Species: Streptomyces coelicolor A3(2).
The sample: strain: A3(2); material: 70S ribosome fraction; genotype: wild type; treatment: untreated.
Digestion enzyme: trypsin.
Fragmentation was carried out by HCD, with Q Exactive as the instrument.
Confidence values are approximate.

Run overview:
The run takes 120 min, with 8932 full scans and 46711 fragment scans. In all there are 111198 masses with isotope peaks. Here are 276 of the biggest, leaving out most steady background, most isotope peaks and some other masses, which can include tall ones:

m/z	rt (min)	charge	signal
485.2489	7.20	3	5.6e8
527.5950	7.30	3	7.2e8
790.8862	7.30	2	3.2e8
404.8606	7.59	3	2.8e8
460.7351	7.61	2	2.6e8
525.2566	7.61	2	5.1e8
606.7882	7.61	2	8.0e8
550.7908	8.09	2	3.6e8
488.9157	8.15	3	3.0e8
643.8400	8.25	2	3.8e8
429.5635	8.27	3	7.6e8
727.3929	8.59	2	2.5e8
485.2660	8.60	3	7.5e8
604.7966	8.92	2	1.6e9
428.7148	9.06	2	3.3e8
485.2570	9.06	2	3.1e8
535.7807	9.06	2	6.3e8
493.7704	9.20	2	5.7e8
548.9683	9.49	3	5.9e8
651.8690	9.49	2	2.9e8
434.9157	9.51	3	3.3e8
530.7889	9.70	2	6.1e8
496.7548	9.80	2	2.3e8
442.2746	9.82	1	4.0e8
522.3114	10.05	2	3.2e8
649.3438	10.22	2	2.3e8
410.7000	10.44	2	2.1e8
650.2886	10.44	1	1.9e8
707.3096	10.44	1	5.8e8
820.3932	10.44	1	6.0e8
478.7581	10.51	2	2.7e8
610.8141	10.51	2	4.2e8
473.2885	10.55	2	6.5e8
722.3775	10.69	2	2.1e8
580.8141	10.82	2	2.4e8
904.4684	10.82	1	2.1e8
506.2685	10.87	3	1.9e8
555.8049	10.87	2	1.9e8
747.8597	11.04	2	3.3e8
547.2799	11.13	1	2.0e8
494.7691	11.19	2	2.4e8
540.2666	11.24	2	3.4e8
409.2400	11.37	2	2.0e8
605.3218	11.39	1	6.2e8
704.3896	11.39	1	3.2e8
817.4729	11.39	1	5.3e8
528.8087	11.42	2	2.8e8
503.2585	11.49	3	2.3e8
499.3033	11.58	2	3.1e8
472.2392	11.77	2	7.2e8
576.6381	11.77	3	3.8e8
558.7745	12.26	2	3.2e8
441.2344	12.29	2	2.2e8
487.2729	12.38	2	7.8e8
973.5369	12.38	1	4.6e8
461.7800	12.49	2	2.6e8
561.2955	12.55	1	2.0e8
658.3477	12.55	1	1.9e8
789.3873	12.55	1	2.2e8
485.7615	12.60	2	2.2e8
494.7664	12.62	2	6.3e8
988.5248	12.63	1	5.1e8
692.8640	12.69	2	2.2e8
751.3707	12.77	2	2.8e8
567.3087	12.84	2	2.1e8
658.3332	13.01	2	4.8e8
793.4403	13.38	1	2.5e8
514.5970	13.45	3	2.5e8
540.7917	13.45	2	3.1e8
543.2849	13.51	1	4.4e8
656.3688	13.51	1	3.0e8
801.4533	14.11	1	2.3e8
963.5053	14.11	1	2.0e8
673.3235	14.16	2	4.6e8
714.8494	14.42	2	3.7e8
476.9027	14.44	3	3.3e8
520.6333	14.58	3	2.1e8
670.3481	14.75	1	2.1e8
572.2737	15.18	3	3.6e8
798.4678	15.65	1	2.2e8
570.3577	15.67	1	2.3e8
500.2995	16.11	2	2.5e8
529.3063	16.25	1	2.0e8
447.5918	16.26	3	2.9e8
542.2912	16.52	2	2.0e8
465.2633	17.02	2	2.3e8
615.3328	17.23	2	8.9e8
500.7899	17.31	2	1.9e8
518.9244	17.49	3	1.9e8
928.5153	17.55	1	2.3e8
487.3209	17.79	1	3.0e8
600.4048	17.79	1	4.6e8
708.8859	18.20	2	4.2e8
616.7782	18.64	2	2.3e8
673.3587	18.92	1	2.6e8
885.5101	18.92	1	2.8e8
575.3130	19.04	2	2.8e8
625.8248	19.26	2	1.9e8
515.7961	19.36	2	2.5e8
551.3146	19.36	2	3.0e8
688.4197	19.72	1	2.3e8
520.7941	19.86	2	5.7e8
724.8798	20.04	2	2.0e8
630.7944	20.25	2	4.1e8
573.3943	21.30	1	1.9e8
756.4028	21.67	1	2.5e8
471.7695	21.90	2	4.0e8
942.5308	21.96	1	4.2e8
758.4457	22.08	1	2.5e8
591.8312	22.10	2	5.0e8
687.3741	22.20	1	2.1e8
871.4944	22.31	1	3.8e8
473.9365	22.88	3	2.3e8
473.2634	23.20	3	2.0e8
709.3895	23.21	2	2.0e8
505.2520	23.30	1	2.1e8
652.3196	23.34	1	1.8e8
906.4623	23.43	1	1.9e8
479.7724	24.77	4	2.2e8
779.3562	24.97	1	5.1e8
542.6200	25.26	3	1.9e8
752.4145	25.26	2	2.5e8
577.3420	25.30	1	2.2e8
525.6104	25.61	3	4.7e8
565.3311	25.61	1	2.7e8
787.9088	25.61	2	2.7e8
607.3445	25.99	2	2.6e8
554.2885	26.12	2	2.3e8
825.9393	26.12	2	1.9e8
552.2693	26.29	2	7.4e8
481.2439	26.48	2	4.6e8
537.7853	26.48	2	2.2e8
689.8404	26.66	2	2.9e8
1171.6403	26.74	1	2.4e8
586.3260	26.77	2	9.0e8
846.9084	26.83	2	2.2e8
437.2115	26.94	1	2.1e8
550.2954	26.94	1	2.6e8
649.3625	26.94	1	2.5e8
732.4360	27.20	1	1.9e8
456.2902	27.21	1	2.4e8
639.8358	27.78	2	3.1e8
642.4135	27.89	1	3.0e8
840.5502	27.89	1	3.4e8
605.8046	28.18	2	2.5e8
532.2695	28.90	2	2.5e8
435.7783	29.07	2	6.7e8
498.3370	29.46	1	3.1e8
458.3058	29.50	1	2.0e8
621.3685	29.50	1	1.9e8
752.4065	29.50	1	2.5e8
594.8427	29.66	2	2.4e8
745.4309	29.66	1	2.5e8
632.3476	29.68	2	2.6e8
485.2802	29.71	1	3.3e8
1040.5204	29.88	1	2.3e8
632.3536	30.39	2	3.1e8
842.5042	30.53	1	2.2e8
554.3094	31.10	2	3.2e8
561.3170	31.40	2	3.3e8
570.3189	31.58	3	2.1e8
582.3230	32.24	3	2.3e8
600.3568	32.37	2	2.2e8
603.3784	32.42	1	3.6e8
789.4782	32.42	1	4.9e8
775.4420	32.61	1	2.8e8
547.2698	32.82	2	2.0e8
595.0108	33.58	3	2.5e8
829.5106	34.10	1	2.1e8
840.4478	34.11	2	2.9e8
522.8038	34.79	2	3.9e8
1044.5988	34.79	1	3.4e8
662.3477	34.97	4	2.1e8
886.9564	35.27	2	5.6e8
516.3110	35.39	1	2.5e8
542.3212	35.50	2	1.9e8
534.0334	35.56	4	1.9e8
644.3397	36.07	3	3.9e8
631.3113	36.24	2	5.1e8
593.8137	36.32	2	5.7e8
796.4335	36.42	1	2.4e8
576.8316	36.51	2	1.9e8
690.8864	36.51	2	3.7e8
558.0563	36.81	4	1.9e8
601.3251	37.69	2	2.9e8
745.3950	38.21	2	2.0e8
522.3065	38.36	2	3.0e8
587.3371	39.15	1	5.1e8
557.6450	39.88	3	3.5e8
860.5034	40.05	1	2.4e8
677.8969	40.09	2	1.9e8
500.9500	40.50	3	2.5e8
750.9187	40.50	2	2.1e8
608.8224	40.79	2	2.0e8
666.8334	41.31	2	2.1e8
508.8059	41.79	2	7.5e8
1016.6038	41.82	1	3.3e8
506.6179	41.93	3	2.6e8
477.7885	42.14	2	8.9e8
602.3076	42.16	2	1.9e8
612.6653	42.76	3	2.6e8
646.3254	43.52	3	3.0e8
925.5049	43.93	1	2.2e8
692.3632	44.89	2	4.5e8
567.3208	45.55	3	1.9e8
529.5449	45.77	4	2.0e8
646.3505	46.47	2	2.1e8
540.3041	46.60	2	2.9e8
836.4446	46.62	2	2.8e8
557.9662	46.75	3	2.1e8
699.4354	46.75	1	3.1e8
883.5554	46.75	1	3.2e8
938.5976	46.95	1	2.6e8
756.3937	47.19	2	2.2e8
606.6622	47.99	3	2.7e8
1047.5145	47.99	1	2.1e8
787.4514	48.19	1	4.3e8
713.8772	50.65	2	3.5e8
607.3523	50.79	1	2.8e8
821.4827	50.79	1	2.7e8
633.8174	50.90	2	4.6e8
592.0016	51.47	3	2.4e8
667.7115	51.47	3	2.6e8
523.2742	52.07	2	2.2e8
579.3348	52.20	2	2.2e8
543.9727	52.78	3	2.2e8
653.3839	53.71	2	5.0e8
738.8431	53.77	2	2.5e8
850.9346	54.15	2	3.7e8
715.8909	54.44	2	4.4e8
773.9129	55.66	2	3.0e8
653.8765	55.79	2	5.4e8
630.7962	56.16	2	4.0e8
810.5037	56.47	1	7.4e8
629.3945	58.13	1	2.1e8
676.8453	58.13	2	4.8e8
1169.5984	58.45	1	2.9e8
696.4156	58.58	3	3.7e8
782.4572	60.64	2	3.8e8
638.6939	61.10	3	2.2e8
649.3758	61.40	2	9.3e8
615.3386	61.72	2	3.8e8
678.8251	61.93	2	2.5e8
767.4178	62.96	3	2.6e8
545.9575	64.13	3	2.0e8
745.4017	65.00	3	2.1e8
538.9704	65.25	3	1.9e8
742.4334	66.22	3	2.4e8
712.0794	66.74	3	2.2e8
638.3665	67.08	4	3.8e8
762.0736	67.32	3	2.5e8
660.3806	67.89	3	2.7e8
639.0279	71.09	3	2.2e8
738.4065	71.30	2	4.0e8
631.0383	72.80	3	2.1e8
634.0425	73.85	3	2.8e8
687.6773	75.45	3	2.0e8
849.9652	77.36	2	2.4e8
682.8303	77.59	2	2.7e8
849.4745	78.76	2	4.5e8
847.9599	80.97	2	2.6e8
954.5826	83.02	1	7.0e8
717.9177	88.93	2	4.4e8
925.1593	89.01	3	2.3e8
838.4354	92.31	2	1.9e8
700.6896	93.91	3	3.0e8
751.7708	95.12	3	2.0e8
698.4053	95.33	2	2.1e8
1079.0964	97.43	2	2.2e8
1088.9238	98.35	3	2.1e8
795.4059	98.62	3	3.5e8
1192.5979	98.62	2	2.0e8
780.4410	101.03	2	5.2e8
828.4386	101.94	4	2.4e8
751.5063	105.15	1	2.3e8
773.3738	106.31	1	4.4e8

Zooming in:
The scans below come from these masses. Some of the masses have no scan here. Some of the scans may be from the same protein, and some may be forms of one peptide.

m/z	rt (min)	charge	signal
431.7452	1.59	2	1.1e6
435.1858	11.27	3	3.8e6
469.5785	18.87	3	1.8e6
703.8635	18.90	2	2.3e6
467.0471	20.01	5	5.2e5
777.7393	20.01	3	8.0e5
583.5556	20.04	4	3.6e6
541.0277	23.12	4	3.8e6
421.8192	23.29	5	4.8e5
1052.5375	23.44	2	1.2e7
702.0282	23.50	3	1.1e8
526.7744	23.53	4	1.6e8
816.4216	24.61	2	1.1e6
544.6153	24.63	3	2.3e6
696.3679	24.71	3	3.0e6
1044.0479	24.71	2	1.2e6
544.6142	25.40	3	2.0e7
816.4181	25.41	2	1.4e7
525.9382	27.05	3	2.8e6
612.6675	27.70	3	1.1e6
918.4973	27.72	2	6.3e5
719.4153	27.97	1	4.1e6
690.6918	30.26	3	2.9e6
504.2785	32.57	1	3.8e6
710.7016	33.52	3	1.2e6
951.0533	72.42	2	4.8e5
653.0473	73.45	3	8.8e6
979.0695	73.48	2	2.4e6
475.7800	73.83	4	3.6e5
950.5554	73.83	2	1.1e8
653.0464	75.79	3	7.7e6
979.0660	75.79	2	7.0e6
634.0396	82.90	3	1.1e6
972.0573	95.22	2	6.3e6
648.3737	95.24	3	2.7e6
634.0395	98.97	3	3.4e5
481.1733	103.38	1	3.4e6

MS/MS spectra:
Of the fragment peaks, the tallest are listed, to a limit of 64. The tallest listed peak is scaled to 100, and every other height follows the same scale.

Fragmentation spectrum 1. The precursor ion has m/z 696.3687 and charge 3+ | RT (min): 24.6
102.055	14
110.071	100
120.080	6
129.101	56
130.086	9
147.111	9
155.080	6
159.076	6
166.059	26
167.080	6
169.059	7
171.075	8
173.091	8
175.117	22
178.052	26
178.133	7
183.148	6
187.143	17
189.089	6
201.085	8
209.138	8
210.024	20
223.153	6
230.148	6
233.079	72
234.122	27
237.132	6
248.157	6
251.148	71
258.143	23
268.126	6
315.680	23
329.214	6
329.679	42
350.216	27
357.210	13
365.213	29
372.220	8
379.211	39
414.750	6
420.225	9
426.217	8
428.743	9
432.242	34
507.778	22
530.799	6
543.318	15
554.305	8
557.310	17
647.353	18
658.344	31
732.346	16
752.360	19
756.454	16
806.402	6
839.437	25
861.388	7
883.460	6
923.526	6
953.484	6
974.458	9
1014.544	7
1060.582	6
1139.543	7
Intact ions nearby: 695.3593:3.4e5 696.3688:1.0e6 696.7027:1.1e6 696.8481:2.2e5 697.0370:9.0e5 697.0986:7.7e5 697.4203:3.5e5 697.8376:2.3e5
Annotated peaks:
102.06 → imm. E
110.07 → imm. H
129.10 → y1-H2O
130.09 → y1-NH3
147.11 → y1
230.15 → y2-H2O
248.16 → y2
258.14 → int VTG
329.68 → b5^2
350.22 → int IHV
357.21 → int VVTG
379.21 → b6^2
420.23 → b7-NH3^2
428.74 → b7^2
432.24 → y4
507.78 → b9^2
557.31 → b10^2
658.34 → b5
732.35 → y7
861.39 → y8
974.46 → y9
1014.54 → b9
Candidate sequences:
1) HNRIHVVTGVIEGENPSTK (0.99)
Protein: Large ribosomal subunit protein uL4 (rplD, Q9L0D9)

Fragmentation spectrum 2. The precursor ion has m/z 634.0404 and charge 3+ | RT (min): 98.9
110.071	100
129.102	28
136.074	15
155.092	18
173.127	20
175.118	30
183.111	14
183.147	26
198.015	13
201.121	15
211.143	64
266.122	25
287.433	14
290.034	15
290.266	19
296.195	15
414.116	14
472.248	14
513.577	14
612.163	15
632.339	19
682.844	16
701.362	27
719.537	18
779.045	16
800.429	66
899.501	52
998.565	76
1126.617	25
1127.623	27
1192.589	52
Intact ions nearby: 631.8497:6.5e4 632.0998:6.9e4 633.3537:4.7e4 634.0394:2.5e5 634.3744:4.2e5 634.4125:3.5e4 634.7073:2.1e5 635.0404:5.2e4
Annotated peaks:
110.07 → imm. H
173.13 → a2
175.12 → y1
183.11 → b2-H2O
183.15 → int IP-CO
201.12 → b2
211.14 → int IP
266.12 → int HQ
296.20 → b3-H2O
632.34 → y12^2
701.36 → y7
800.43 → y8
899.50 → y9
998.57 → y10
1126.62 → y11
1127.62 → y11+i
Candidate sequences:
1) ISIPLIHQVVVAQNAAAR (0.90)
Protein: Large ribosomal subunit protein uL4 (rplD, Q9L0D9)

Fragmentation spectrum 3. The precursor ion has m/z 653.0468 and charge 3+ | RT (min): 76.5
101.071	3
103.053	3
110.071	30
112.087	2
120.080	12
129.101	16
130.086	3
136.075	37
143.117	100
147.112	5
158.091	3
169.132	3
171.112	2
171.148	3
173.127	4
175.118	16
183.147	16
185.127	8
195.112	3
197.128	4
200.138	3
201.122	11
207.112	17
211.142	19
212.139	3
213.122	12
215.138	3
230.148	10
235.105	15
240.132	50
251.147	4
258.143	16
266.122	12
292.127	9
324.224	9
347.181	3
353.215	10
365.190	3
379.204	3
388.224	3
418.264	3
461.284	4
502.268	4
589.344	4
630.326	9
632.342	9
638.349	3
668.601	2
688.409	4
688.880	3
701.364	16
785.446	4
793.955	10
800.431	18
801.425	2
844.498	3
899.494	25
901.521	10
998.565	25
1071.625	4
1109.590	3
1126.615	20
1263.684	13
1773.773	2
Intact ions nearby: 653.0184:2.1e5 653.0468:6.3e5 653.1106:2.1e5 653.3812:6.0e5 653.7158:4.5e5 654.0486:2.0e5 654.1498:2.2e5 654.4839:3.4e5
Against scan 2, the neutral mass is about 57.02 Da heavier. The peaks in common include that scan's y1, y7, y8, y9, y10, y11 and y12^2. Shifted by that mass: that scan's b2 to 258.14.
Annotated peaks:
101.07 → imm. Q
110.07 → imm. H
112.09 → imm. R-NH3
143.12 → a1
158.09 → y1-NH3
171.11 → b1
173.13 → int SI-CO
175.12 → y1
183.15 → int IP-CO
201.12 → int SI
211.14 → int IP
230.15 → a2
240.13 → b2-H2O
251.15 → int IH
258.14 → b2
266.12 → int HQ
324.22 → int IPL
353.22 → b3-H2O
365.19 → int HQV
379.20 → int IHQ
388.22 → y4
461.28 → int PLIH
502.27 → y5
589.34 → int PLIHQ
630.33 → y6
632.34 → y12^2
688.41 → int PLIHQV
688.88 → y13^2
701.36 → y7
785.45 → b14^2
793.96 → y15^2
800.43 → y8
899.49 → y9
998.57 → y10
1109.59 → y11-NH3
1126.62 → y11
1263.68 → y12
Candidate sequences:
1) (+57.02)-ISIPLIHQVVVAQNAAAR (0.90)
Protein: Large ribosomal subunit protein uL4 (rplD, Q9L0D9)

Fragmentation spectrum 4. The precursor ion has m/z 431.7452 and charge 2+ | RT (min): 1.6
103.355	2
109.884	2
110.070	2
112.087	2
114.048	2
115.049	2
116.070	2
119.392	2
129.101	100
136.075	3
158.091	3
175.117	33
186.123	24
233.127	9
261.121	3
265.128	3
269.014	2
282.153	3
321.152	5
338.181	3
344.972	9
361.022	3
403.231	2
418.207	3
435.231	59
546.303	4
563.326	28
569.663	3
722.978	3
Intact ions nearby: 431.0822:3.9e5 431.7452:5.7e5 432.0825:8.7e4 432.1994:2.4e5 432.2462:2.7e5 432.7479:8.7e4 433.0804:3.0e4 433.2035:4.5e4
Annotated peaks:
112.09 → imm. R-NH3
115.05 → b2
136.08 → imm. Y
158.09 → y1-NH3
175.12 → y1
186.12 → int GK
233.13 → int PY-CO
261.12 → int PY
282.15 → b4-H2O
321.15 → y2-NH3
338.18 → y2
403.23 → y7^2
418.21 → y3-NH3
435.23 → y3
546.30 → y4-NH3
563.33 → y4
Candidate sequences:
1) GGGKKPYR (0.99)
Protein: Large ribosomal subunit protein uL4 (rplD, Q9L0D9)

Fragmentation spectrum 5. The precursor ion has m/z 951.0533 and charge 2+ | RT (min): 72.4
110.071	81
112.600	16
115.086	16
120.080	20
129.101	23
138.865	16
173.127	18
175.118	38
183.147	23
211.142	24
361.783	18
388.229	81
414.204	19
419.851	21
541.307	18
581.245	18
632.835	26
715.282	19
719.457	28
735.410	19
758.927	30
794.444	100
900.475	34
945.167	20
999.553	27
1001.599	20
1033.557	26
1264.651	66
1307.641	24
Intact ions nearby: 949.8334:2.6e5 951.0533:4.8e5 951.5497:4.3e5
Relative to scan 2, this peptide measures about 0.99 Da heavier. The peaks in common include scan 2's y1. Moved by the same mass, divided by the ion's charge: that scan's y9 to 900.48, y10 to 999.55, y12^2 to 632.84.
Annotated peaks:
110.07 → imm. H
173.13 → a2
175.12 → y1
183.15 → int IP-CO
211.14 → int IP
388.23 → y4
632.84 → y12^2
794.44 → y15^2
900.48 → y9
999.55 → y10
1001.60 → b9
1264.65 → y12
Candidate sequences:
1) ISIPLIHQVVVAQN(+0.98)AAAR (0.65)
2) another sequence or form (0.35)
Protein: Large ribosomal subunit protein uL4 (rplD, Q9L0D9), if the peptide is right

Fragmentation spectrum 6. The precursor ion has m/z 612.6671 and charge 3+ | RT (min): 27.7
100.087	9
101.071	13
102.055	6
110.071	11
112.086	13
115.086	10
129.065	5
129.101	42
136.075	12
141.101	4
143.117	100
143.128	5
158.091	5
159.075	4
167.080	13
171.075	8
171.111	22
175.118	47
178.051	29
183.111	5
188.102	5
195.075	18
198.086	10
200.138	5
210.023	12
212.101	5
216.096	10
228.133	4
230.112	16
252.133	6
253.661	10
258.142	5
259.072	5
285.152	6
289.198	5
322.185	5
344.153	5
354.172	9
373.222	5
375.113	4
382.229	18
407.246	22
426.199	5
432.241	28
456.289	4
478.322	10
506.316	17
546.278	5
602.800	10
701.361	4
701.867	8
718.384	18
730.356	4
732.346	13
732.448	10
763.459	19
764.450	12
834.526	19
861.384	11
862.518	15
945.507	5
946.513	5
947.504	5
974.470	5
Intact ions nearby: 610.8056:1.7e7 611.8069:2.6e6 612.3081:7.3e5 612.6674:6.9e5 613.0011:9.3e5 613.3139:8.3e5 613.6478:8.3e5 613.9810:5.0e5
Relative to scan 1, the neutral mass is about 251.10 Da lighter. Shared peaks include that scan's y4, y7, y8 and y9. Moved by the same mass, divided by the ion's charge: scan 1's b5 to 407.25 (b3 here), b6^2 to 253.66 (b4^2 here), b9^2 to 382.23 (b7^2 here).
Annotated peaks:
102.06 → imm. E
110.07 → imm. H
112.09 → imm. R-NH3
129.10 → y1-H2O
253.66 → b4^2
258.14 → int VTG
373.22 → b7-H2O^2
382.23 → b7^2
407.25 → b3
432.24 → y4
478.32 → a4
506.32 → b4
546.28 → y5
732.35 → y7
834.53 → a8
861.38 → y8
862.52 → b8
974.47 → y9
Candidate sequences:
1) RIHVVTGVIEGENPSTK (0.99)
Protein: Large ribosomal subunit protein uL4 (rplD, Q9L0D9)

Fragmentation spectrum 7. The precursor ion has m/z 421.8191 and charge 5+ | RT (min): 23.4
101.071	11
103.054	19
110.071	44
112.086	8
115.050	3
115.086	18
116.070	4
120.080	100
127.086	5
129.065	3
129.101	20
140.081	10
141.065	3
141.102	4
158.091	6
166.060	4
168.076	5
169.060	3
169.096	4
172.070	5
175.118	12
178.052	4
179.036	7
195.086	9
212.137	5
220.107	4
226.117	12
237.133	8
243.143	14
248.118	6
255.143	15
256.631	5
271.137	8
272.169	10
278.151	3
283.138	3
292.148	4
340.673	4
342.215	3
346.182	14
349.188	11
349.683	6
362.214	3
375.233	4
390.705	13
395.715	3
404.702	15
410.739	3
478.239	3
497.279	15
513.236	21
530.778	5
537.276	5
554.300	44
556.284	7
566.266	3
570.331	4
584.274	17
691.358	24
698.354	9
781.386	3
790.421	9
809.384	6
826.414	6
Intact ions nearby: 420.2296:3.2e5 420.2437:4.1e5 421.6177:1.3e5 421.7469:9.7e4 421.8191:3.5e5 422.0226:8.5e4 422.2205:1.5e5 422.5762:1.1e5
Annotated peaks:
101.07 → a1
110.07 → imm. H
112.09 → imm. R-NH3
115.05 → int GG
120.08 → imm. F
129.07 → int AG
141.10 → int AP-CO
158.09 → a2
168.08 → b2-H2O
169.06 → b2-NH3
169.10 → int AP
172.07 → int GGG
175.12 → y1
195.09 → int HG
226.12 → int PQ
237.13 → int VH
255.14 → y2-NH3
256.63 → b5-H2O^2
271.14 → int GGGV
272.17 → y2
283.14 → int GPQ
292.15 → b6-H2O^2
340.67 → b7-H2O^2
346.18 → y6^2
349.68 → b7^2
395.72 → y7^2
404.70 → b8-H2O^2
478.24 → b9-H2O^2
497.28 → y4
513.24 → b5-NH3
530.78 → y11^2
537.28 → y5-NH3
554.30 → y5
584.27 → b6-NH3
691.36 → y6
698.35 → b7
790.42 → y7
809.38 → b8-NH3
826.41 → b8
Candidate sequences:
1) QGSTRAPQFAGGGVVHGPQPR selected as M+1 (0.90)
Protein: Large ribosomal subunit protein uL4 (rplD, Q9L0D9)

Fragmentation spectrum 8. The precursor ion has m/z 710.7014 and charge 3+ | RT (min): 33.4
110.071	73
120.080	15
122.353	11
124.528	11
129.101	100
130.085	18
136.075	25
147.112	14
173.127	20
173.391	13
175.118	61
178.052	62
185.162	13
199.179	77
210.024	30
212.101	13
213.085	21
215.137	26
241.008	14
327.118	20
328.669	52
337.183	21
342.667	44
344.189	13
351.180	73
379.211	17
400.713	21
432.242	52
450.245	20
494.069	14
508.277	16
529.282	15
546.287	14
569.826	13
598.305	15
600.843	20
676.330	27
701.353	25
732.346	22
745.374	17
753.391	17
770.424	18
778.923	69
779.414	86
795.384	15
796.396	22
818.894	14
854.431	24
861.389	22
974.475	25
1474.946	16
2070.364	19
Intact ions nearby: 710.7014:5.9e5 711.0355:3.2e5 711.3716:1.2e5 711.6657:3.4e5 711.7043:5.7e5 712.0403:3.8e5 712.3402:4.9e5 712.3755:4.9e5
Compared with scan 1, this peptide measures about 43.00 Da heavier. The peaks in common include scan 1's y1, y4, y7, y8 and y9. Moved by the same mass, divided by the ion's charge: scan 1's b5 to 701.35, b5^2 to 351.18, b6^2 to 400.71, b7^2 to 450.25, b9^2 to 529.28.
Annotated peaks:
110.07 → imm. H
129.10 → y1-H2O
130.09 → y1-NH3
147.11 → y1
342.67 → b5-NH3^2
351.18 → b5^2
400.71 → b6^2
432.24 → y4
450.25 → b7^2
529.28 → b9^2
546.29 → y5
701.35 → b5
732.35 → y7
861.39 → y8
974.48 → y9
Candidate sequences:
1) (+43.01)-HNRIHVVTGVIEGENPSTK (0.50)
2) another sequence or form (0.50)
Protein: Large ribosomal subunit protein uL4 (rplD, Q9L0D9), if the peptide is right

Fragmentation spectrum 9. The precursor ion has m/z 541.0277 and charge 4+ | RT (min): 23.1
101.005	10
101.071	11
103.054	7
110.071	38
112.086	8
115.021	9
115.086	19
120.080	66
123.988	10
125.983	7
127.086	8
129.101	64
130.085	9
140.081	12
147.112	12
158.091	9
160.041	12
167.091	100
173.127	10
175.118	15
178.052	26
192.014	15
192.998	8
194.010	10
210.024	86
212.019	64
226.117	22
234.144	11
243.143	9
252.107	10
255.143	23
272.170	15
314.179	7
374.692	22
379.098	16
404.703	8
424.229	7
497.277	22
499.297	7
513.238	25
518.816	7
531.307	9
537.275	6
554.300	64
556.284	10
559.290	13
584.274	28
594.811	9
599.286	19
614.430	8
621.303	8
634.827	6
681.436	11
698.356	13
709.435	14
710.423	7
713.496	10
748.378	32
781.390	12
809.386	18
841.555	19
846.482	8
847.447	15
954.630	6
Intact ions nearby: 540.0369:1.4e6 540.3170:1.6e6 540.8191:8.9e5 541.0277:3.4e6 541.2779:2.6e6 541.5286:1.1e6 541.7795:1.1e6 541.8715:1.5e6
Annotated peaks:
101.07 → a1
110.07 → imm. H
112.09 → imm. R-NH3
120.08 → imm. F
158.09 → a2
175.12 → y1
255.14 → y2-NH3
272.17 → y2
374.69 → y6^2
404.70 → b8-H2O^2
424.23 → y7^2
497.28 → y4
513.24 → b5-NH3
537.28 → y5-NH3
554.30 → y5
559.29 → y11^2
584.27 → b6-NH3
594.81 → y12^2
599.29 → b13-H2O^2
698.36 → b7
748.38 → y6
809.39 → b8-NH3
847.45 → y7
Candidate sequences:
1) QGSTRAPQFAGGGVVH(+57.02)GPQPR (0.40)
2) another sequence or form (0.60)
Protein: Large ribosomal subunit protein uL4 (rplD, Q9L0D9), if the peptide is right

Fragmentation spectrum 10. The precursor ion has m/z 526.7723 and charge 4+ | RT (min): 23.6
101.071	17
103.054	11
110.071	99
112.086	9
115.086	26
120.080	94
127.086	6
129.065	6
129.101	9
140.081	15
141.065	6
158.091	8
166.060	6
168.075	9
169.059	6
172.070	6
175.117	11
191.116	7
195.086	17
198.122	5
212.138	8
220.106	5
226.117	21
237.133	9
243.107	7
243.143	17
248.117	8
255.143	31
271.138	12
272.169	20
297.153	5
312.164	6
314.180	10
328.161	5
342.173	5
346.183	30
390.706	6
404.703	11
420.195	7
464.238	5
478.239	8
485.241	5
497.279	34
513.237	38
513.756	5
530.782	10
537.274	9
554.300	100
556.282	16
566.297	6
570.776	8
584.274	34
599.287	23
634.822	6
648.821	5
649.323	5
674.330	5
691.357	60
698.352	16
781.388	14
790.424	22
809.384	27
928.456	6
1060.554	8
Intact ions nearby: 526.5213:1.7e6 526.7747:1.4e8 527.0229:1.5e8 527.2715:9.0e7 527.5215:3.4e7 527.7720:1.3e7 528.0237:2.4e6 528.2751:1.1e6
Annotated peaks:
101.07 → a1
110.07 → imm. H
112.09 → imm. R-NH3
120.08 → imm. F
129.07 → int AG
158.09 → a2
168.08 → b2-H2O
169.06 → b2-NH3
172.07 → int GGG
175.12 → y1
195.09 → int HG
198.12 → int PQ-CO
226.12 → int PQ
237.13 → int VH
243.11 → int AGGG
255.14 → y2-NH3
271.14 → int GGGV
272.17 → y2
297.15 → int APQ
346.18 → y6^2
404.70 → b8-H2O^2
420.20 → int HGPQ
478.24 → b9-H2O^2
497.28 → y4
513.24 → b5-NH3
513.76 → b10-H2O^2
530.78 → y11^2
537.27 → y5-NH3
554.30 → y5
566.30 → y12^2
570.78 → b12-H2O^2
584.27 → b6-NH3
599.29 → b13-H2O^2
648.82 → b14-H2O^2
649.32 → b14-H2O^2+i
674.33 → y6-NH3
691.36 → y6
698.35 → b7
790.42 → y7
809.38 → b8-NH3
1060.55 → y11
Candidate sequences:
1) QGSTRAPQFAGGGVVHGPQPR (0.90)
Protein: Large ribosomal subunit protein uL4 (rplD, Q9L0D9)

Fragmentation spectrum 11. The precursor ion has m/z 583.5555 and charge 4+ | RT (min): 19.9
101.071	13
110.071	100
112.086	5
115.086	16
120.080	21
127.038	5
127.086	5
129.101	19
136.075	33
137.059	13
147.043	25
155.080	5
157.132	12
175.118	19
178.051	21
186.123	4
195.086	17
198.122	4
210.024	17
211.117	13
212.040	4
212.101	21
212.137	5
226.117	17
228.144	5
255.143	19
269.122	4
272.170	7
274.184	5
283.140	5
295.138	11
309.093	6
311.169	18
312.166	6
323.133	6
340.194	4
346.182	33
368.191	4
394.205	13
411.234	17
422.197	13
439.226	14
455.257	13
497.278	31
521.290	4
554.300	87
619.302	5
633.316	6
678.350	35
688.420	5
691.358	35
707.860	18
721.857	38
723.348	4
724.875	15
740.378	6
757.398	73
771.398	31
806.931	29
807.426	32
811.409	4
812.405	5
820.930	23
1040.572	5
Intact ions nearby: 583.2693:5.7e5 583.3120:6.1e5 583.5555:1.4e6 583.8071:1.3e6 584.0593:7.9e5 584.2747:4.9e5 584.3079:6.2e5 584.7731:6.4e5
Relative to scan 10, the neutral mass is about 227.13 Da heavier. The peaks in common include that scan's y1, y2, y4, y5, y6 and y6^2.
Annotated peaks:
101.07 → imm. Q
110.07 → imm. H
112.09 → imm. R-NH3
120.08 → imm. F
127.09 → int GP-CO
155.08 → int GP
175.12 → y1
195.09 → int HG
198.12 → int PQ-CO
211.12 → b2-NH3
226.12 → int PQ
228.14 → b2
255.14 → y2-NH3
272.17 → y2
283.14 → int GPQ
346.18 → y6^2
497.28 → y4
554.30 → y5
691.36 → y6
721.86 → b15^2
740.38 → b7-NH3
757.40 → b7
771.40 → b16^2
811.41 → b8-NH3
812.41 → b17-NH3^2
820.93 → b17^2
Candidate sequences:
1) ARQGSTRAPQFAGGGVVHGPQPR (0.90)
Protein: Large ribosomal subunit protein uL4 (rplD, Q9L0D9)

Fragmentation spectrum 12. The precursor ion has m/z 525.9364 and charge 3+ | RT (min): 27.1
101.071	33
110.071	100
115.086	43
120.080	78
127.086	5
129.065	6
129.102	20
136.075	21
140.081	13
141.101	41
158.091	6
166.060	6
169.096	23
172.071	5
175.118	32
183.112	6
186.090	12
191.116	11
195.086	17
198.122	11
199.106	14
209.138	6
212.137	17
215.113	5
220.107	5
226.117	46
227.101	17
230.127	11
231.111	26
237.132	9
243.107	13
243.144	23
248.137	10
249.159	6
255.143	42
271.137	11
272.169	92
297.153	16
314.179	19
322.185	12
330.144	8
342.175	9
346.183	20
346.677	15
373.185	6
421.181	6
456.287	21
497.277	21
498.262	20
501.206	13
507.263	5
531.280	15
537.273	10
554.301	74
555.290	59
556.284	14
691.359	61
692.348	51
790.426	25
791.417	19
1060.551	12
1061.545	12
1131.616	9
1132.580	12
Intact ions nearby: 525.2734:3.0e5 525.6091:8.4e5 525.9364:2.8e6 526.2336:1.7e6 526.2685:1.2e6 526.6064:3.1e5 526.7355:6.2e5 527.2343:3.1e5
Annotated peaks:
101.07 → imm. Q
110.07 → imm. H
120.08 → imm. F
129.07 → int AG
141.10 → a2
158.09 → y1-NH3
169.10 → b2
172.07 → int GGG
175.12 → y1
195.09 → int HG
198.12 → int PQ-CO
199.11 → int PQ(+0.98)-CO
209.14 → int VH-CO
226.12 → int PQ
227.10 → int PQ(+0.98)
237.13 → int VH
243.11 → int AGGG
255.14 → y2-NH3
271.14 → int GGGV
272.17 → y2
297.15 → b3
346.68 → y6^2
373.19 → int PQF
421.18 → int HGPQ(+0.98)
498.26 → y4
531.28 → y11^2
555.29 → y5
692.35 → y6
791.42 → y7
1060.55 → b12-H2O
1061.55 → y11
1132.58 → y12
Candidate sequences:
1) APQFAGGGVVHGPQ(+0.98)PR (0.85)
2) another sequence or form (0.15)
Protein: Large ribosomal subunit protein uL4 (rplD, Q9L0D9)

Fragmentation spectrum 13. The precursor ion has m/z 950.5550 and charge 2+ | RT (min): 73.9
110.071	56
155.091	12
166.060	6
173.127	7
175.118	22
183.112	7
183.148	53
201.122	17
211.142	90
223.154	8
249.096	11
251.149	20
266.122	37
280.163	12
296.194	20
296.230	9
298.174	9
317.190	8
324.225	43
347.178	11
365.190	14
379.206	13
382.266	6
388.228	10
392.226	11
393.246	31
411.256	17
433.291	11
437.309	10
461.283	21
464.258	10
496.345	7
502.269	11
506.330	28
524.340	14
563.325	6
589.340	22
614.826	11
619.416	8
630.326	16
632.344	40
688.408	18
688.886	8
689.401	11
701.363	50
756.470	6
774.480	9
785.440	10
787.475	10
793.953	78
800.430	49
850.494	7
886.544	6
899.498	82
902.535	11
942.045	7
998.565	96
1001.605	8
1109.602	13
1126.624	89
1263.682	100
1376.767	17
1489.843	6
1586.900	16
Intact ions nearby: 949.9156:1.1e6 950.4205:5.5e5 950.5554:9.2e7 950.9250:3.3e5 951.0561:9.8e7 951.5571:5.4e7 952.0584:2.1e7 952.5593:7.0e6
The same neutral mass as scan 2, at another charge, but 25 min earlier. Recurring here: scan 2's b2, y1, y7, y8, y9, y10, y11 and y12^2.
Annotated peaks:
110.07 → imm. H
173.13 → a2
175.12 → y1
183.11 → b2-H2O
183.15 → int IP-CO
201.12 → b2
211.14 → int IP
223.15 → int IH-CO
251.15 → int IH
266.12 → int HQ
280.16 → int SIP-H2O
296.19 → b3-H2O
298.17 → int SIP
317.19 → y3
324.23 → int IPL
365.19 → int HQV
379.21 → int IHQ
388.23 → y4
393.25 → b4-H2O
411.26 → b4
437.31 → int IPLI
461.28 → int PLIH
464.26 → int HQVV
496.35 → a5
502.27 → y5
506.33 → b5-H2O
524.34 → b5
589.34 → int PLIHQ
619.42 → b6-H2O
630.33 → y6
632.34 → y12^2
688.41 → int PLIHQV
688.89 → y13^2
701.36 → y7
756.47 → b7-H2O
774.48 → b7
785.44 → y15-NH3^2
793.95 → y15^2
800.43 → y8
850.49 → y16^2
899.50 → y9
902.54 → b8
942.05 → precursor-NH3^2
998.57 → y10
1001.61 → b9
1109.60 → y11-NH3
1126.62 → y11
1263.68 → y12
1376.77 → y13
1489.84 → y14
1586.90 → y15
Candidate sequences:
1) ISIPLIHQVVVAQNAAAR (0.99)
Protein: Large ribosomal subunit protein uL4 (rplD, Q9L0D9)

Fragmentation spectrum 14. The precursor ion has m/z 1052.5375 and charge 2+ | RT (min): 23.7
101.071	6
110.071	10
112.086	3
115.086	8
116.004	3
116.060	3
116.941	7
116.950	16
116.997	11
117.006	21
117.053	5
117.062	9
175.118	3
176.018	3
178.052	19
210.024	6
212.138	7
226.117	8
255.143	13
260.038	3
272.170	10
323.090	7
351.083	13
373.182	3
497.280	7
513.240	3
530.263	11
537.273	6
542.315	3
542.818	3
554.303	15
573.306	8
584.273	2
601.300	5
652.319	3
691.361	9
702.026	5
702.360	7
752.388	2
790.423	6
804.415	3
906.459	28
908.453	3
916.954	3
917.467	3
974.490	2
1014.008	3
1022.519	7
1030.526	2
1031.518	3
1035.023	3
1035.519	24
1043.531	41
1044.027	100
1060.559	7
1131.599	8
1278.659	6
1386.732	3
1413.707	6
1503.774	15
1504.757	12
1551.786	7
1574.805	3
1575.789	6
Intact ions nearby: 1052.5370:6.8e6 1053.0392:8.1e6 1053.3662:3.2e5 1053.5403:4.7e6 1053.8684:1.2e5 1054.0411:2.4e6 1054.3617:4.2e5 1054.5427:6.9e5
The same neutral mass as scan 10, at another charge and at about the same time. Shared peaks include scan 10's y1, y2, y4, y5, y6, y7 and y11.
Annotated peaks:
101.07 → a1
110.07 → imm. H
112.09 → imm. R-NH3
175.12 → y1
226.12 → int PQ
255.14 → y2-NH3
272.17 → y2
373.18 → int PQF
497.28 → y4
513.24 → b5-NH3
530.26 → b5
537.27 → y5-NH3
554.30 → y5
573.31 → a6
584.27 → b6-NH3
601.30 → b6
691.36 → y6
752.39 → y15^2
790.42 → y7
908.45 → b19-NH3^2
916.95 → b19^2
1043.53 → precursor-H2O^2
1044.03 → precursor-NH3^2
1060.56 → y11
1131.60 → y12
1278.66 → y13
1413.71 → b15
1503.77 → y15
1574.81 → y16
Candidate sequences:
1) QGSTRAPQFAGGGVVHGPQPR (0.99)
Protein: Large ribosomal subunit protein uL4 (rplD, Q9L0D9)

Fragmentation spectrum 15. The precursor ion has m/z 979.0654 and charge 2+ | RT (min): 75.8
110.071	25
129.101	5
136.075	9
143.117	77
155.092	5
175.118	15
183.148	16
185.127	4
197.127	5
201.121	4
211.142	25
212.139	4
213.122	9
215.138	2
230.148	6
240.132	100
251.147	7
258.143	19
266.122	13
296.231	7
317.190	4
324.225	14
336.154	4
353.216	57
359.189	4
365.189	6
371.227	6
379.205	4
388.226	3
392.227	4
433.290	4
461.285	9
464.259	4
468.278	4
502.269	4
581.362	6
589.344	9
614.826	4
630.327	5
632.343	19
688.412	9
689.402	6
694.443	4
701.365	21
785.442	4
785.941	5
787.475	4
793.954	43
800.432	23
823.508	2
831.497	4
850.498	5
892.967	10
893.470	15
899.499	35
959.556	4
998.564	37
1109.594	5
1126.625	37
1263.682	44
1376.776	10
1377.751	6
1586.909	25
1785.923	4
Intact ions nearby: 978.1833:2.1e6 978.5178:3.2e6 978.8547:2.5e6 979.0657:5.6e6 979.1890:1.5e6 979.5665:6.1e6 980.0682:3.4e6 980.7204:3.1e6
The same neutral mass as scan 3, at another charge. Shared peaks include that scan's y7, y8, y9, y10, y11, y12, y12^2 and y15^2.
Annotated peaks:
110.07 → imm. H
143.12 → a1
175.12 → y1
183.15 → int IP-CO
201.12 → int SI
211.14 → int IP
230.15 → a2
240.13 → b2-H2O
251.15 → int IH
258.14 → b2
266.12 → int HQ
317.19 → y3
324.23 → int IPL
353.22 → b3-H2O
365.19 → int HQV
371.23 → b3
379.21 → int IHQ
388.23 → y4
461.29 → int PLIH
464.26 → int HQVV
468.28 → b4
502.27 → y5
581.36 → b5
589.34 → int PLIHQ
630.33 → y6
632.34 → y12^2
688.41 → int PLIHQV
694.44 → b6
701.37 → y7
785.44 → y15-NH3^2
785.94 → y15-NH3^2+i
793.95 → y15^2
800.43 → y8
831.50 → b7
850.50 → y16^2
899.50 → y9
959.56 → b8
998.56 → y10
1109.59 → y11-NH3
1126.63 → y11
1263.68 → y12
1376.78 → y13
1586.91 → y15
Candidate sequences:
1) (+57.02)-ISIPLIHQVVVAQNAAAR (0.70)
2) another sequence or form (0.30)
Protein: Large ribosomal subunit protein uL4 (rplD, Q9L0D9), if the peptide is right

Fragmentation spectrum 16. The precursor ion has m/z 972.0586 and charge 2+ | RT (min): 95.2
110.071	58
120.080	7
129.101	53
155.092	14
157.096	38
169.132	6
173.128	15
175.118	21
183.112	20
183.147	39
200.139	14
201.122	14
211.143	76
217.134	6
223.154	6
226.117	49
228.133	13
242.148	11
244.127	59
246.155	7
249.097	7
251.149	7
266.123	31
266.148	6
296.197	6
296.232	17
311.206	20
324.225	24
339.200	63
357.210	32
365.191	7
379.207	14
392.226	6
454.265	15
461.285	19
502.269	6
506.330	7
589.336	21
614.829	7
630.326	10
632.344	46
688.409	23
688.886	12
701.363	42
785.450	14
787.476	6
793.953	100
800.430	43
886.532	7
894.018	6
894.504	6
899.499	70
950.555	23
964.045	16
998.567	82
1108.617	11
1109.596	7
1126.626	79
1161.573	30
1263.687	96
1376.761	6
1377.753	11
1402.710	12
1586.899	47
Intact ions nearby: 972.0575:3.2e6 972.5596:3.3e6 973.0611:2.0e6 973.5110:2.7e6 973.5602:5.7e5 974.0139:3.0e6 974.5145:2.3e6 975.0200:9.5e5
Against scan 3, the neutral mass is about 14.02 Da lighter. The peaks in common include scan 3's y8, y9, y10, y11, y12, y12^2, y13^2 and y15^2. Shifted by that mass: scan 3's b1 to 157.10, b2 to 244.13.
Annotated peaks:
110.07 → imm. H
129.10 → a1
157.10 → b1
173.13 → int SI-CO
175.12 → y1
183.11 → int SI-H2O
183.15 → int IP-CO
200.14 → int QV-CO
201.12 → int SI
211.14 → int IP
223.15 → int IH-CO
226.12 → b2-H2O
228.13 → int QV
244.13 → b2
246.16 → y2
251.15 → int IH
266.12 → int HQ
324.23 → int IPL
339.20 → b3-H2O
357.21 → b3
365.19 → int HQV
379.21 → int IHQ
454.27 → b4
461.29 → int PLIH
502.27 → y5
630.33 → y6
632.34 → y12^2
688.41 → int PLIHQV
688.89 → y13^2
701.36 → y7
793.95 → y15^2
800.43 → y8
894.02 → y17^2
899.50 → y9
998.57 → y10
1109.60 → y11-NH3
1126.63 → y11
1263.69 → y12
1376.76 → y13
1586.90 → y15
Candidate sequences:
1) (+43.01)-ISIPLIHQVVVAQNAAAR (0.90)
Protein: Large ribosomal subunit protein uL4 (rplD, Q9L0D9)

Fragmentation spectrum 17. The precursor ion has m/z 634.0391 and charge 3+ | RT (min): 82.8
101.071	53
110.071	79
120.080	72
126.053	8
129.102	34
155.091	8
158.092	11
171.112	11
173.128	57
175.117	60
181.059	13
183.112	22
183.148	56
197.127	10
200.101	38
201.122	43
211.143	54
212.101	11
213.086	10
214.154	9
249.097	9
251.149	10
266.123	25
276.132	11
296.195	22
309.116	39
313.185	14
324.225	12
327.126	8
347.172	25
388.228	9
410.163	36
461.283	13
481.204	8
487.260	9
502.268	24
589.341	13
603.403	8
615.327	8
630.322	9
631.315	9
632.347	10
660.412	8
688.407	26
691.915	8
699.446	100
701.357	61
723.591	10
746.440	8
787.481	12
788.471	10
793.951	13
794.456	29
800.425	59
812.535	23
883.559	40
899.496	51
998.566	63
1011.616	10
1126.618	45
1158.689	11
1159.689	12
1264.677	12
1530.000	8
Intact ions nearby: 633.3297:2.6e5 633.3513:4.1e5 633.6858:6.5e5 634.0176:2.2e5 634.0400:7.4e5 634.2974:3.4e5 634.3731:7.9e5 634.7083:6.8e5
Same neutral mass as scan 13, at another charge, but 9 min later. The peaks in common include scan 13's y6, y7, y8, y9, y10, y11, y12^2 and y15^2.
Annotated peaks:
101.07 → imm. Q
110.07 → imm. H
158.09 → y1-NH3
173.13 → a2
175.12 → y1
183.11 → b2-H2O
201.12 → b2
296.20 → b3-H2O
324.23 → int IPL
388.23 → y4
461.28 → int PLIH
502.27 → y5
589.34 → int PLIHQ
630.32 → y6
632.35 → y12^2
688.41 → int PLIHQV
701.36 → y7
793.95 → y15^2
800.43 → y8
899.50 → y9
998.57 → y10
1126.62 → y11
Candidate sequences:
1) ISIPLIHQVVVAQNAAAR (0.99)
Protein: Large ribosomal subunit protein uL4 (rplD, Q9L0D9)

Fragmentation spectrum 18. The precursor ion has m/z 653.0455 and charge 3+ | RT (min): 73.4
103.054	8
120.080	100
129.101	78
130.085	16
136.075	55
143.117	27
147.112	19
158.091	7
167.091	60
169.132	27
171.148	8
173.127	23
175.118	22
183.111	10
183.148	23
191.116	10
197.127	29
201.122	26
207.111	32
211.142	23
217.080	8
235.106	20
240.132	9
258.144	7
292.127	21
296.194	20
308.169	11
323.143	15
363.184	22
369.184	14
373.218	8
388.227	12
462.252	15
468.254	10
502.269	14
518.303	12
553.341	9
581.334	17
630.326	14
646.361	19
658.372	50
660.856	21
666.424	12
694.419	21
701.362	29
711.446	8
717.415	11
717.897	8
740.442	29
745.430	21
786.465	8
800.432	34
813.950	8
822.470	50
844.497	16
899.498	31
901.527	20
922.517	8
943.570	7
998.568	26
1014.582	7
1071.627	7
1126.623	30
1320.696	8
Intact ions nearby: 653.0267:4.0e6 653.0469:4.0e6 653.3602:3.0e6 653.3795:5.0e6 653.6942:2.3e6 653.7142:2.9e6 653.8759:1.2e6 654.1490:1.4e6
The same precursor as scan 3, but 3 min earlier. A modification may sit on another residue here, which would move the fragments between the two sites. Recurring here: that scan's y4, y5, y6, y7, y8, y9, y10 and y11.
Annotated peaks:
158.09 → y1-NH3
173.13 → a2
175.12 → y1
183.11 → b2-H2O
201.12 → b2
296.19 → b3-H2O
388.23 → y4
502.27 → y5
518.30 → int PLIH(+57.02)
630.33 → y6
646.36 → int PLIH(+57.02)Q
660.86 → y12^2
701.36 → y7
745.43 → int PLIH(+57.02)QV
800.43 → y8
813.95 → y15-NH3^2
822.47 → y15^2
899.50 → y9
922.52 → y17^2
998.57 → y10
1126.62 → y11
1320.70 → y12
Candidate sequences:
1) ISIPLIH(+57.02)QVVVAQNAAAR (0.90)
Protein: Large ribosomal subunit protein uL4 (rplD, Q9L0D9)

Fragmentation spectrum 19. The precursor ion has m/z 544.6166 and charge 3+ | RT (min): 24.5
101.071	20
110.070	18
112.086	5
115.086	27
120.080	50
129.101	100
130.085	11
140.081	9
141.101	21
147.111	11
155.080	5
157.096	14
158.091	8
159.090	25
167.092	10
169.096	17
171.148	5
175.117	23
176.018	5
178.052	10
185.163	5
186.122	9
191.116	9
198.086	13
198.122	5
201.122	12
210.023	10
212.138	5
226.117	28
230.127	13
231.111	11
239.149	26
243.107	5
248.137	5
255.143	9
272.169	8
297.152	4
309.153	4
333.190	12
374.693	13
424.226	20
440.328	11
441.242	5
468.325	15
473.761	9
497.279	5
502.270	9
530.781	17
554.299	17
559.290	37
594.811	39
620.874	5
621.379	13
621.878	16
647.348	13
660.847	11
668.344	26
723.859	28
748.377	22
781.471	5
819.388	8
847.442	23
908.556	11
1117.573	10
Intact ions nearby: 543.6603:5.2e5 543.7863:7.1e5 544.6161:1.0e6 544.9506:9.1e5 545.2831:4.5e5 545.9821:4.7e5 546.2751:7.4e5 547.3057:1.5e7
Relative to scan 12, this peptide measures about 56.04 Da heavier. Recurring here: scan 12's b2, b3, y1 and y2. Moved by the same mass, divided by the ion's charge: scan 12's y4 to 554.30 (y5 here), y6 to 748.38, y6^2 to 374.69, y7 to 847.44, y11 to 1117.57.
Annotated peaks:
101.07 → imm. Q
110.07 → imm. H
112.09 → imm. R-NH3
120.08 → imm. F
129.10 → int GV-CO
141.10 → a2
155.08 → int GP
157.10 → int GV
158.09 → y1-NH3
169.10 → b2
175.12 → y1
198.12 → int PQ-CO
226.12 → int PQ
243.11 → int AGGG
255.14 → y2-NH3
272.17 → y2
297.15 → b3
374.69 → y6^2
424.23 → y7^2
473.76 → y8^2
497.28 → y4
502.27 → y9^2
530.78 → y10^2
554.30 → y5
559.29 → y11^2
594.81 → y12^2
668.34 → y13^2
723.86 → y14-NH3^2
748.38 → y6
847.44 → y7
1117.57 → y11
Candidate sequences:
1) APQFAGGGVVH(+57.02)GPQPR (0.90)
Protein: Large ribosomal subunit protein uL4 (rplD, Q9L0D9)

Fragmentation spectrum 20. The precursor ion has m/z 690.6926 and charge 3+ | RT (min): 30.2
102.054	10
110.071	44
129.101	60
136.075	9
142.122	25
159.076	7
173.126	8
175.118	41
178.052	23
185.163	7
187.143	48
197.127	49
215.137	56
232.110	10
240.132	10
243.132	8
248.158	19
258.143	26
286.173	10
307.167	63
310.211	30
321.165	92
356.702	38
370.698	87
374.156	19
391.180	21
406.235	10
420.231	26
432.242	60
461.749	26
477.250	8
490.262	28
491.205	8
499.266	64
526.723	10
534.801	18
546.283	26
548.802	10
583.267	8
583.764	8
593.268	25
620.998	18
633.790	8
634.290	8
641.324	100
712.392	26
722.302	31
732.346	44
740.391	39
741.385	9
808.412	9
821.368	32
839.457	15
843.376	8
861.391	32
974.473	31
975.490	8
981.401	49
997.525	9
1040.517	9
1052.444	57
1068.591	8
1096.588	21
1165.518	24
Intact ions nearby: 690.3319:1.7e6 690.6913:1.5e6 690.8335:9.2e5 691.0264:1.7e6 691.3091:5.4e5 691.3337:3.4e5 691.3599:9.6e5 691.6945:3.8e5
Compared with scan 1, the neutral mass is about 17.03 Da lighter. Recurring here: that scan's y2, y4, y7, y8 and y9. Moved by the same mass, divided by the ion's charge: scan 1's b5 to 641.32, b5^2 to 321.17, b6^2 to 370.70, b7^2 to 420.23, b9 to 997.53.
Annotated peaks:
102.05 → imm. E
110.07 → imm. H
129.10 → y1-H2O
159.08 → int TG
215.14 → int IE-CO
240.13 → int VTG-H2O
243.13 → int IE
248.16 → y2
258.14 → int VTG
321.17 → b5^2
370.70 → b6^2
374.16 → b3-NH3
391.18 → b3
420.23 → b7^2
432.24 → y4
461.75 → b8-H2O^2
490.26 → b9-H2O^2
499.27 → b9^2
546.28 → y5
548.80 → b10^2
641.32 → b5
712.39 → a6
732.35 → y7
740.39 → b6
839.46 → b7
843.38 → y8-H2O
861.39 → y8
974.47 → y9
997.53 → b9
1068.59 → a10
1096.59 → b10
Candidate sequences:
1) HN(-17.03)RIHVVTGVIEGENPSTK (0.70)
2) another sequence or form (0.30)
Protein: Large ribosomal subunit protein uL4 (rplD, Q9L0D9), if the peptide is right

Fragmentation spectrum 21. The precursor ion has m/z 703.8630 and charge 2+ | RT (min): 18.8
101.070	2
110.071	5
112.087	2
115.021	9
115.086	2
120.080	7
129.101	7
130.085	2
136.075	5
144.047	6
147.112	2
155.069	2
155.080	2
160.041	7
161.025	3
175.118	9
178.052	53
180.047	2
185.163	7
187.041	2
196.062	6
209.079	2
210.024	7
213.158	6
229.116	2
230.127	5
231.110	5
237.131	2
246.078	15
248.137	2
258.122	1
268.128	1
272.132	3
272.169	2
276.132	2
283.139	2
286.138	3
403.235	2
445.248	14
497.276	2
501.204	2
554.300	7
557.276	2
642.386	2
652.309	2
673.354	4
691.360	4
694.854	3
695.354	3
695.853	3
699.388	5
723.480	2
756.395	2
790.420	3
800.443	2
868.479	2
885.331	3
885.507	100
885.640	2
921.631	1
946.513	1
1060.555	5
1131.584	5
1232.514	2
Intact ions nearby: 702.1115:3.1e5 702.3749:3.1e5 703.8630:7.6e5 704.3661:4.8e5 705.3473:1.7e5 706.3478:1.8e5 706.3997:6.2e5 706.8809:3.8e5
Compared with scan 19, the neutral mass is about 225.12 Da lighter. Recurring here: scan 19's y1, y2, y4 and y5.
Annotated peaks:
101.07 → a1
110.07 → imm. H
112.09 → imm. R-NH3
120.08 → imm. F
175.12 → y1
248.14 → a2
258.12 → b2-H2O
272.17 → y2
276.13 → b2
283.14 → int GPQ
445.25 → y8^2
497.28 → y4
501.20 → b6-NH3
554.30 → y5
691.36 → y6
694.85 → precursor-H2O^2
695.35 → precursor-NH3^2
695.85 → precursor-NH3^2+i
790.42 → y7
946.51 → y9
1060.56 → y11
1131.58 → y12
Candidate sequences:
1) QFAGGGVVHGPQPR (0.99)
Protein: Large ribosomal subunit protein uL4 (rplD, Q9L0D9)

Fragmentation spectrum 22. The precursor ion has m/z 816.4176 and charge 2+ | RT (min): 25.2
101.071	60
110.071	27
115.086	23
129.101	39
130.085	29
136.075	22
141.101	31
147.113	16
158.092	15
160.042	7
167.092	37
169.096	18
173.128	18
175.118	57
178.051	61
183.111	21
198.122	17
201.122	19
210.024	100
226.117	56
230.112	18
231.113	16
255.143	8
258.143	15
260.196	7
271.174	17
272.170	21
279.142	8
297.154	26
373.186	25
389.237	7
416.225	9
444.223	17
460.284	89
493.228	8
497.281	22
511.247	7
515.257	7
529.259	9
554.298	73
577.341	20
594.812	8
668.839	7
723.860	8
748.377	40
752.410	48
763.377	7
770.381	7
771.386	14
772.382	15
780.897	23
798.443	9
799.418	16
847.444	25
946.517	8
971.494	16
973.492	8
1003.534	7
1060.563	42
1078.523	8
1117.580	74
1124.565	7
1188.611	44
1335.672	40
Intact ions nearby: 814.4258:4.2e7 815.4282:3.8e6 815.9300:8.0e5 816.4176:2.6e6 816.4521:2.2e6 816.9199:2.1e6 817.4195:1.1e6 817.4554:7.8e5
Same neutral mass as scan 19, at another charge. Recurring here: scan 19's y1, y2, y4, y5, y6, y7, y11 and y12^2.
Annotated peaks:
101.07 → imm. Q
110.07 → imm. H
141.10 → a2
158.09 → y1-NH3
169.10 → b2
175.12 → y1
198.12 → int PQ-CO
226.12 → int PQ
255.14 → y2-NH3
272.17 → y2
279.14 → b3-H2O
297.15 → b3
373.19 → int PQF
416.23 → a4
444.22 → b4
497.28 → y4
515.26 → b5
554.30 → y5
594.81 → y12^2
723.86 → y14-NH3^2
748.38 → y6
772.38 → y15-NH3^2
780.90 → y15^2
847.44 → y7
946.52 → y8
1003.53 → y9
1060.56 → y10
1078.52 → b11
1117.58 → y11
1188.61 → y12
1335.67 → y13
Candidate sequences:
1) APQFAGGGVVH(+57.02)GPQPR (0.90)
Protein: Large ribosomal subunit protein uL4 (rplD, Q9L0D9)

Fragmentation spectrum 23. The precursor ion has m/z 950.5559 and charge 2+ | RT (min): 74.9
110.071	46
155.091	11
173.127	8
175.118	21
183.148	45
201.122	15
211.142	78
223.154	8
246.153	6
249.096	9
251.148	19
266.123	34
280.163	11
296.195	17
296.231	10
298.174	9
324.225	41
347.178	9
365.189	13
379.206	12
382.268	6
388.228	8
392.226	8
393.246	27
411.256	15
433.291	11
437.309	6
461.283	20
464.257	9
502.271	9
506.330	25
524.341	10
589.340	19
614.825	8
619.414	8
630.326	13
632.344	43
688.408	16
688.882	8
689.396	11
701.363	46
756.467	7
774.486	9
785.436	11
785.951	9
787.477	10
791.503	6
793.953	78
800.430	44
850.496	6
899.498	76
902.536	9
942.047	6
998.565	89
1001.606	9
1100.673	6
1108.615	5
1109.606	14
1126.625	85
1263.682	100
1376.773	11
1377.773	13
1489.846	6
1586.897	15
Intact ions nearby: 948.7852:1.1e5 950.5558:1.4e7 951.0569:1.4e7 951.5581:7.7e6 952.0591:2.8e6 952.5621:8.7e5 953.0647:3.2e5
The same neutral mass as scan 17, at another charge, but 8 min earlier. The peaks in common include that scan's y6, y7, y8, y9, y10, y11, y12^2 and y15^2.
Annotated peaks:
110.07 → imm. H
173.13 → a2
175.12 → y1
183.15 → int IP-CO
201.12 → b2
211.14 → int IP
223.15 → int IH-CO
246.15 → y2
251.15 → int IH
266.12 → int HQ
280.16 → int SIP-H2O
296.20 → b3-H2O
298.17 → int SIP
324.23 → int IPL
365.19 → int HQV
379.21 → int IHQ
388.23 → y4
393.25 → b4-H2O
411.26 → b4
437.31 → int IPLI
461.28 → int PLIH
464.26 → int HQVV
502.27 → y5
506.33 → b5-H2O
524.34 → b5
589.34 → int PLIHQ
619.41 → b6-H2O
630.33 → y6
632.34 → y12^2
688.41 → int PLIHQV
688.88 → y13^2
701.36 → y7
756.47 → b7-H2O
774.49 → b7
785.44 → y15-NH3^2
793.95 → y15^2
800.43 → y8
850.50 → y16^2
899.50 → y9
902.54 → b8
942.05 → precursor-NH3^2
998.57 → y10
1001.61 → b9
1100.67 → b10
1109.61 → y11-NH3
1126.63 → y11
1263.68 → y12
1376.77 → y13
1377.77 → y13+i
1489.85 → y14
1586.90 → y15
Candidate sequences:
1) ISIPLIHQVVVAQNAAAR (0.99)
Protein: Large ribosomal subunit protein uL4 (rplD, Q9L0D9)

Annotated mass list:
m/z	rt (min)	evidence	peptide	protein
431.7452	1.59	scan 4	GGGKKPYR	rplD
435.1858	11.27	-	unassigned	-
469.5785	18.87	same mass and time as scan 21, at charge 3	QFAGGGVVHGPQPR	rplD
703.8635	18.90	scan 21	QFAGGGVVHGPQPR	rplD
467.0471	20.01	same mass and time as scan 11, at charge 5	ARQGSTRAPQFAGGGVVHGPQPR	rplD
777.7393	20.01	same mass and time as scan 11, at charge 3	ARQGSTRAPQFAGGGVVHGPQPR	rplD
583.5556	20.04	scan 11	ARQGSTRAPQFAGGGVVHGPQPR	rplD
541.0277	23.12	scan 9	QGSTRAPQFAGGGVVH(+57.02)GPQPR (only a guess)	rplD, if the peptide is right
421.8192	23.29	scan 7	QGSTRAPQFAGGGVVHGPQPR selected as M+1	rplD
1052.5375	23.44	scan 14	QGSTRAPQFAGGGVVHGPQPR	rplD
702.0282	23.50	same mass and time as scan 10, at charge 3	QGSTRAPQFAGGGVVHGPQPR	rplD
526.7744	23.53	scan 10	QGSTRAPQFAGGGVVHGPQPR	rplD
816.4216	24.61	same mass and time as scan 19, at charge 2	APQFAGGGVVH(+57.02)GPQPR	rplD
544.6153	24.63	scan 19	APQFAGGGVVH(+57.02)GPQPR	rplD
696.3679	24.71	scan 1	HNRIHVVTGVIEGENPSTK	rplD
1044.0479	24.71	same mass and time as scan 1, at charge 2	HNRIHVVTGVIEGENPSTK	rplD
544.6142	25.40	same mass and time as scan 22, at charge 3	APQFAGGGVVH(+57.02)GPQPR	rplD
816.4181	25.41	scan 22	APQFAGGGVVH(+57.02)GPQPR	rplD
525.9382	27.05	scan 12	APQFAGGGVVHGPQ(+0.98)PR	rplD
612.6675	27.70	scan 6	RIHVVTGVIEGENPSTK	rplD
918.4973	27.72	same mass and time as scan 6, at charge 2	RIHVVTGVIEGENPSTK	rplD
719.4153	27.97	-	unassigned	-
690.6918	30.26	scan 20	HN(-17.03)RIHVVTGVIEGENPSTK (uncertain)	rplD, if the peptide is right
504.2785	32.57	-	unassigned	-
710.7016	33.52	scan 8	(+43.01)-HNRIHVVTGVIEGENPSTK (uncertain)	rplD, if the peptide is right
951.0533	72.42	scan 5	ISIPLIHQVVVAQN(+0.98)AAAR (uncertain)	rplD, if the peptide is right
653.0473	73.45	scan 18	ISIPLIH(+57.02)QVVVAQNAAAR	rplD
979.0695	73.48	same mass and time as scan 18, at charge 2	ISIPLIH(+57.02)QVVVAQNAAAR	rplD
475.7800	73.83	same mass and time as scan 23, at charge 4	ISIPLIHQVVVAQNAAAR	rplD
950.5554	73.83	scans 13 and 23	ISIPLIHQVVVAQNAAAR	rplD
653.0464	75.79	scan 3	(+57.02)-ISIPLIHQVVVAQNAAAR	rplD
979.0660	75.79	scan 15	(+57.02)-ISIPLIHQVVVAQNAAAR (uncertain)	rplD, if the peptide is right
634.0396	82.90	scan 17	ISIPLIHQVVVAQNAAAR	rplD
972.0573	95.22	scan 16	(+43.01)-ISIPLIHQVVVAQNAAAR	rplD
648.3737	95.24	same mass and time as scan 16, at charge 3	(+43.01)-ISIPLIHQVVVAQNAAAR	rplD
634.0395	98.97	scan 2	ISIPLIHQVVVAQNAAAR	rplD
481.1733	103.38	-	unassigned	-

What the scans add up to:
- Scans 1, 2, 3, 4, 6, 7, 10, 11, 12, 13, 14, 16, 17, 18, 19, 21, 22 and 23: 8 peptides of Large ribosomal subunit protein uL4 (rplD, Q9L0D9). These scans cover residues 29-46, 60-67, 74-96 and 121-139 of its 219 residues. Scans 5, 8, 9, 15 and 20 may belong here too.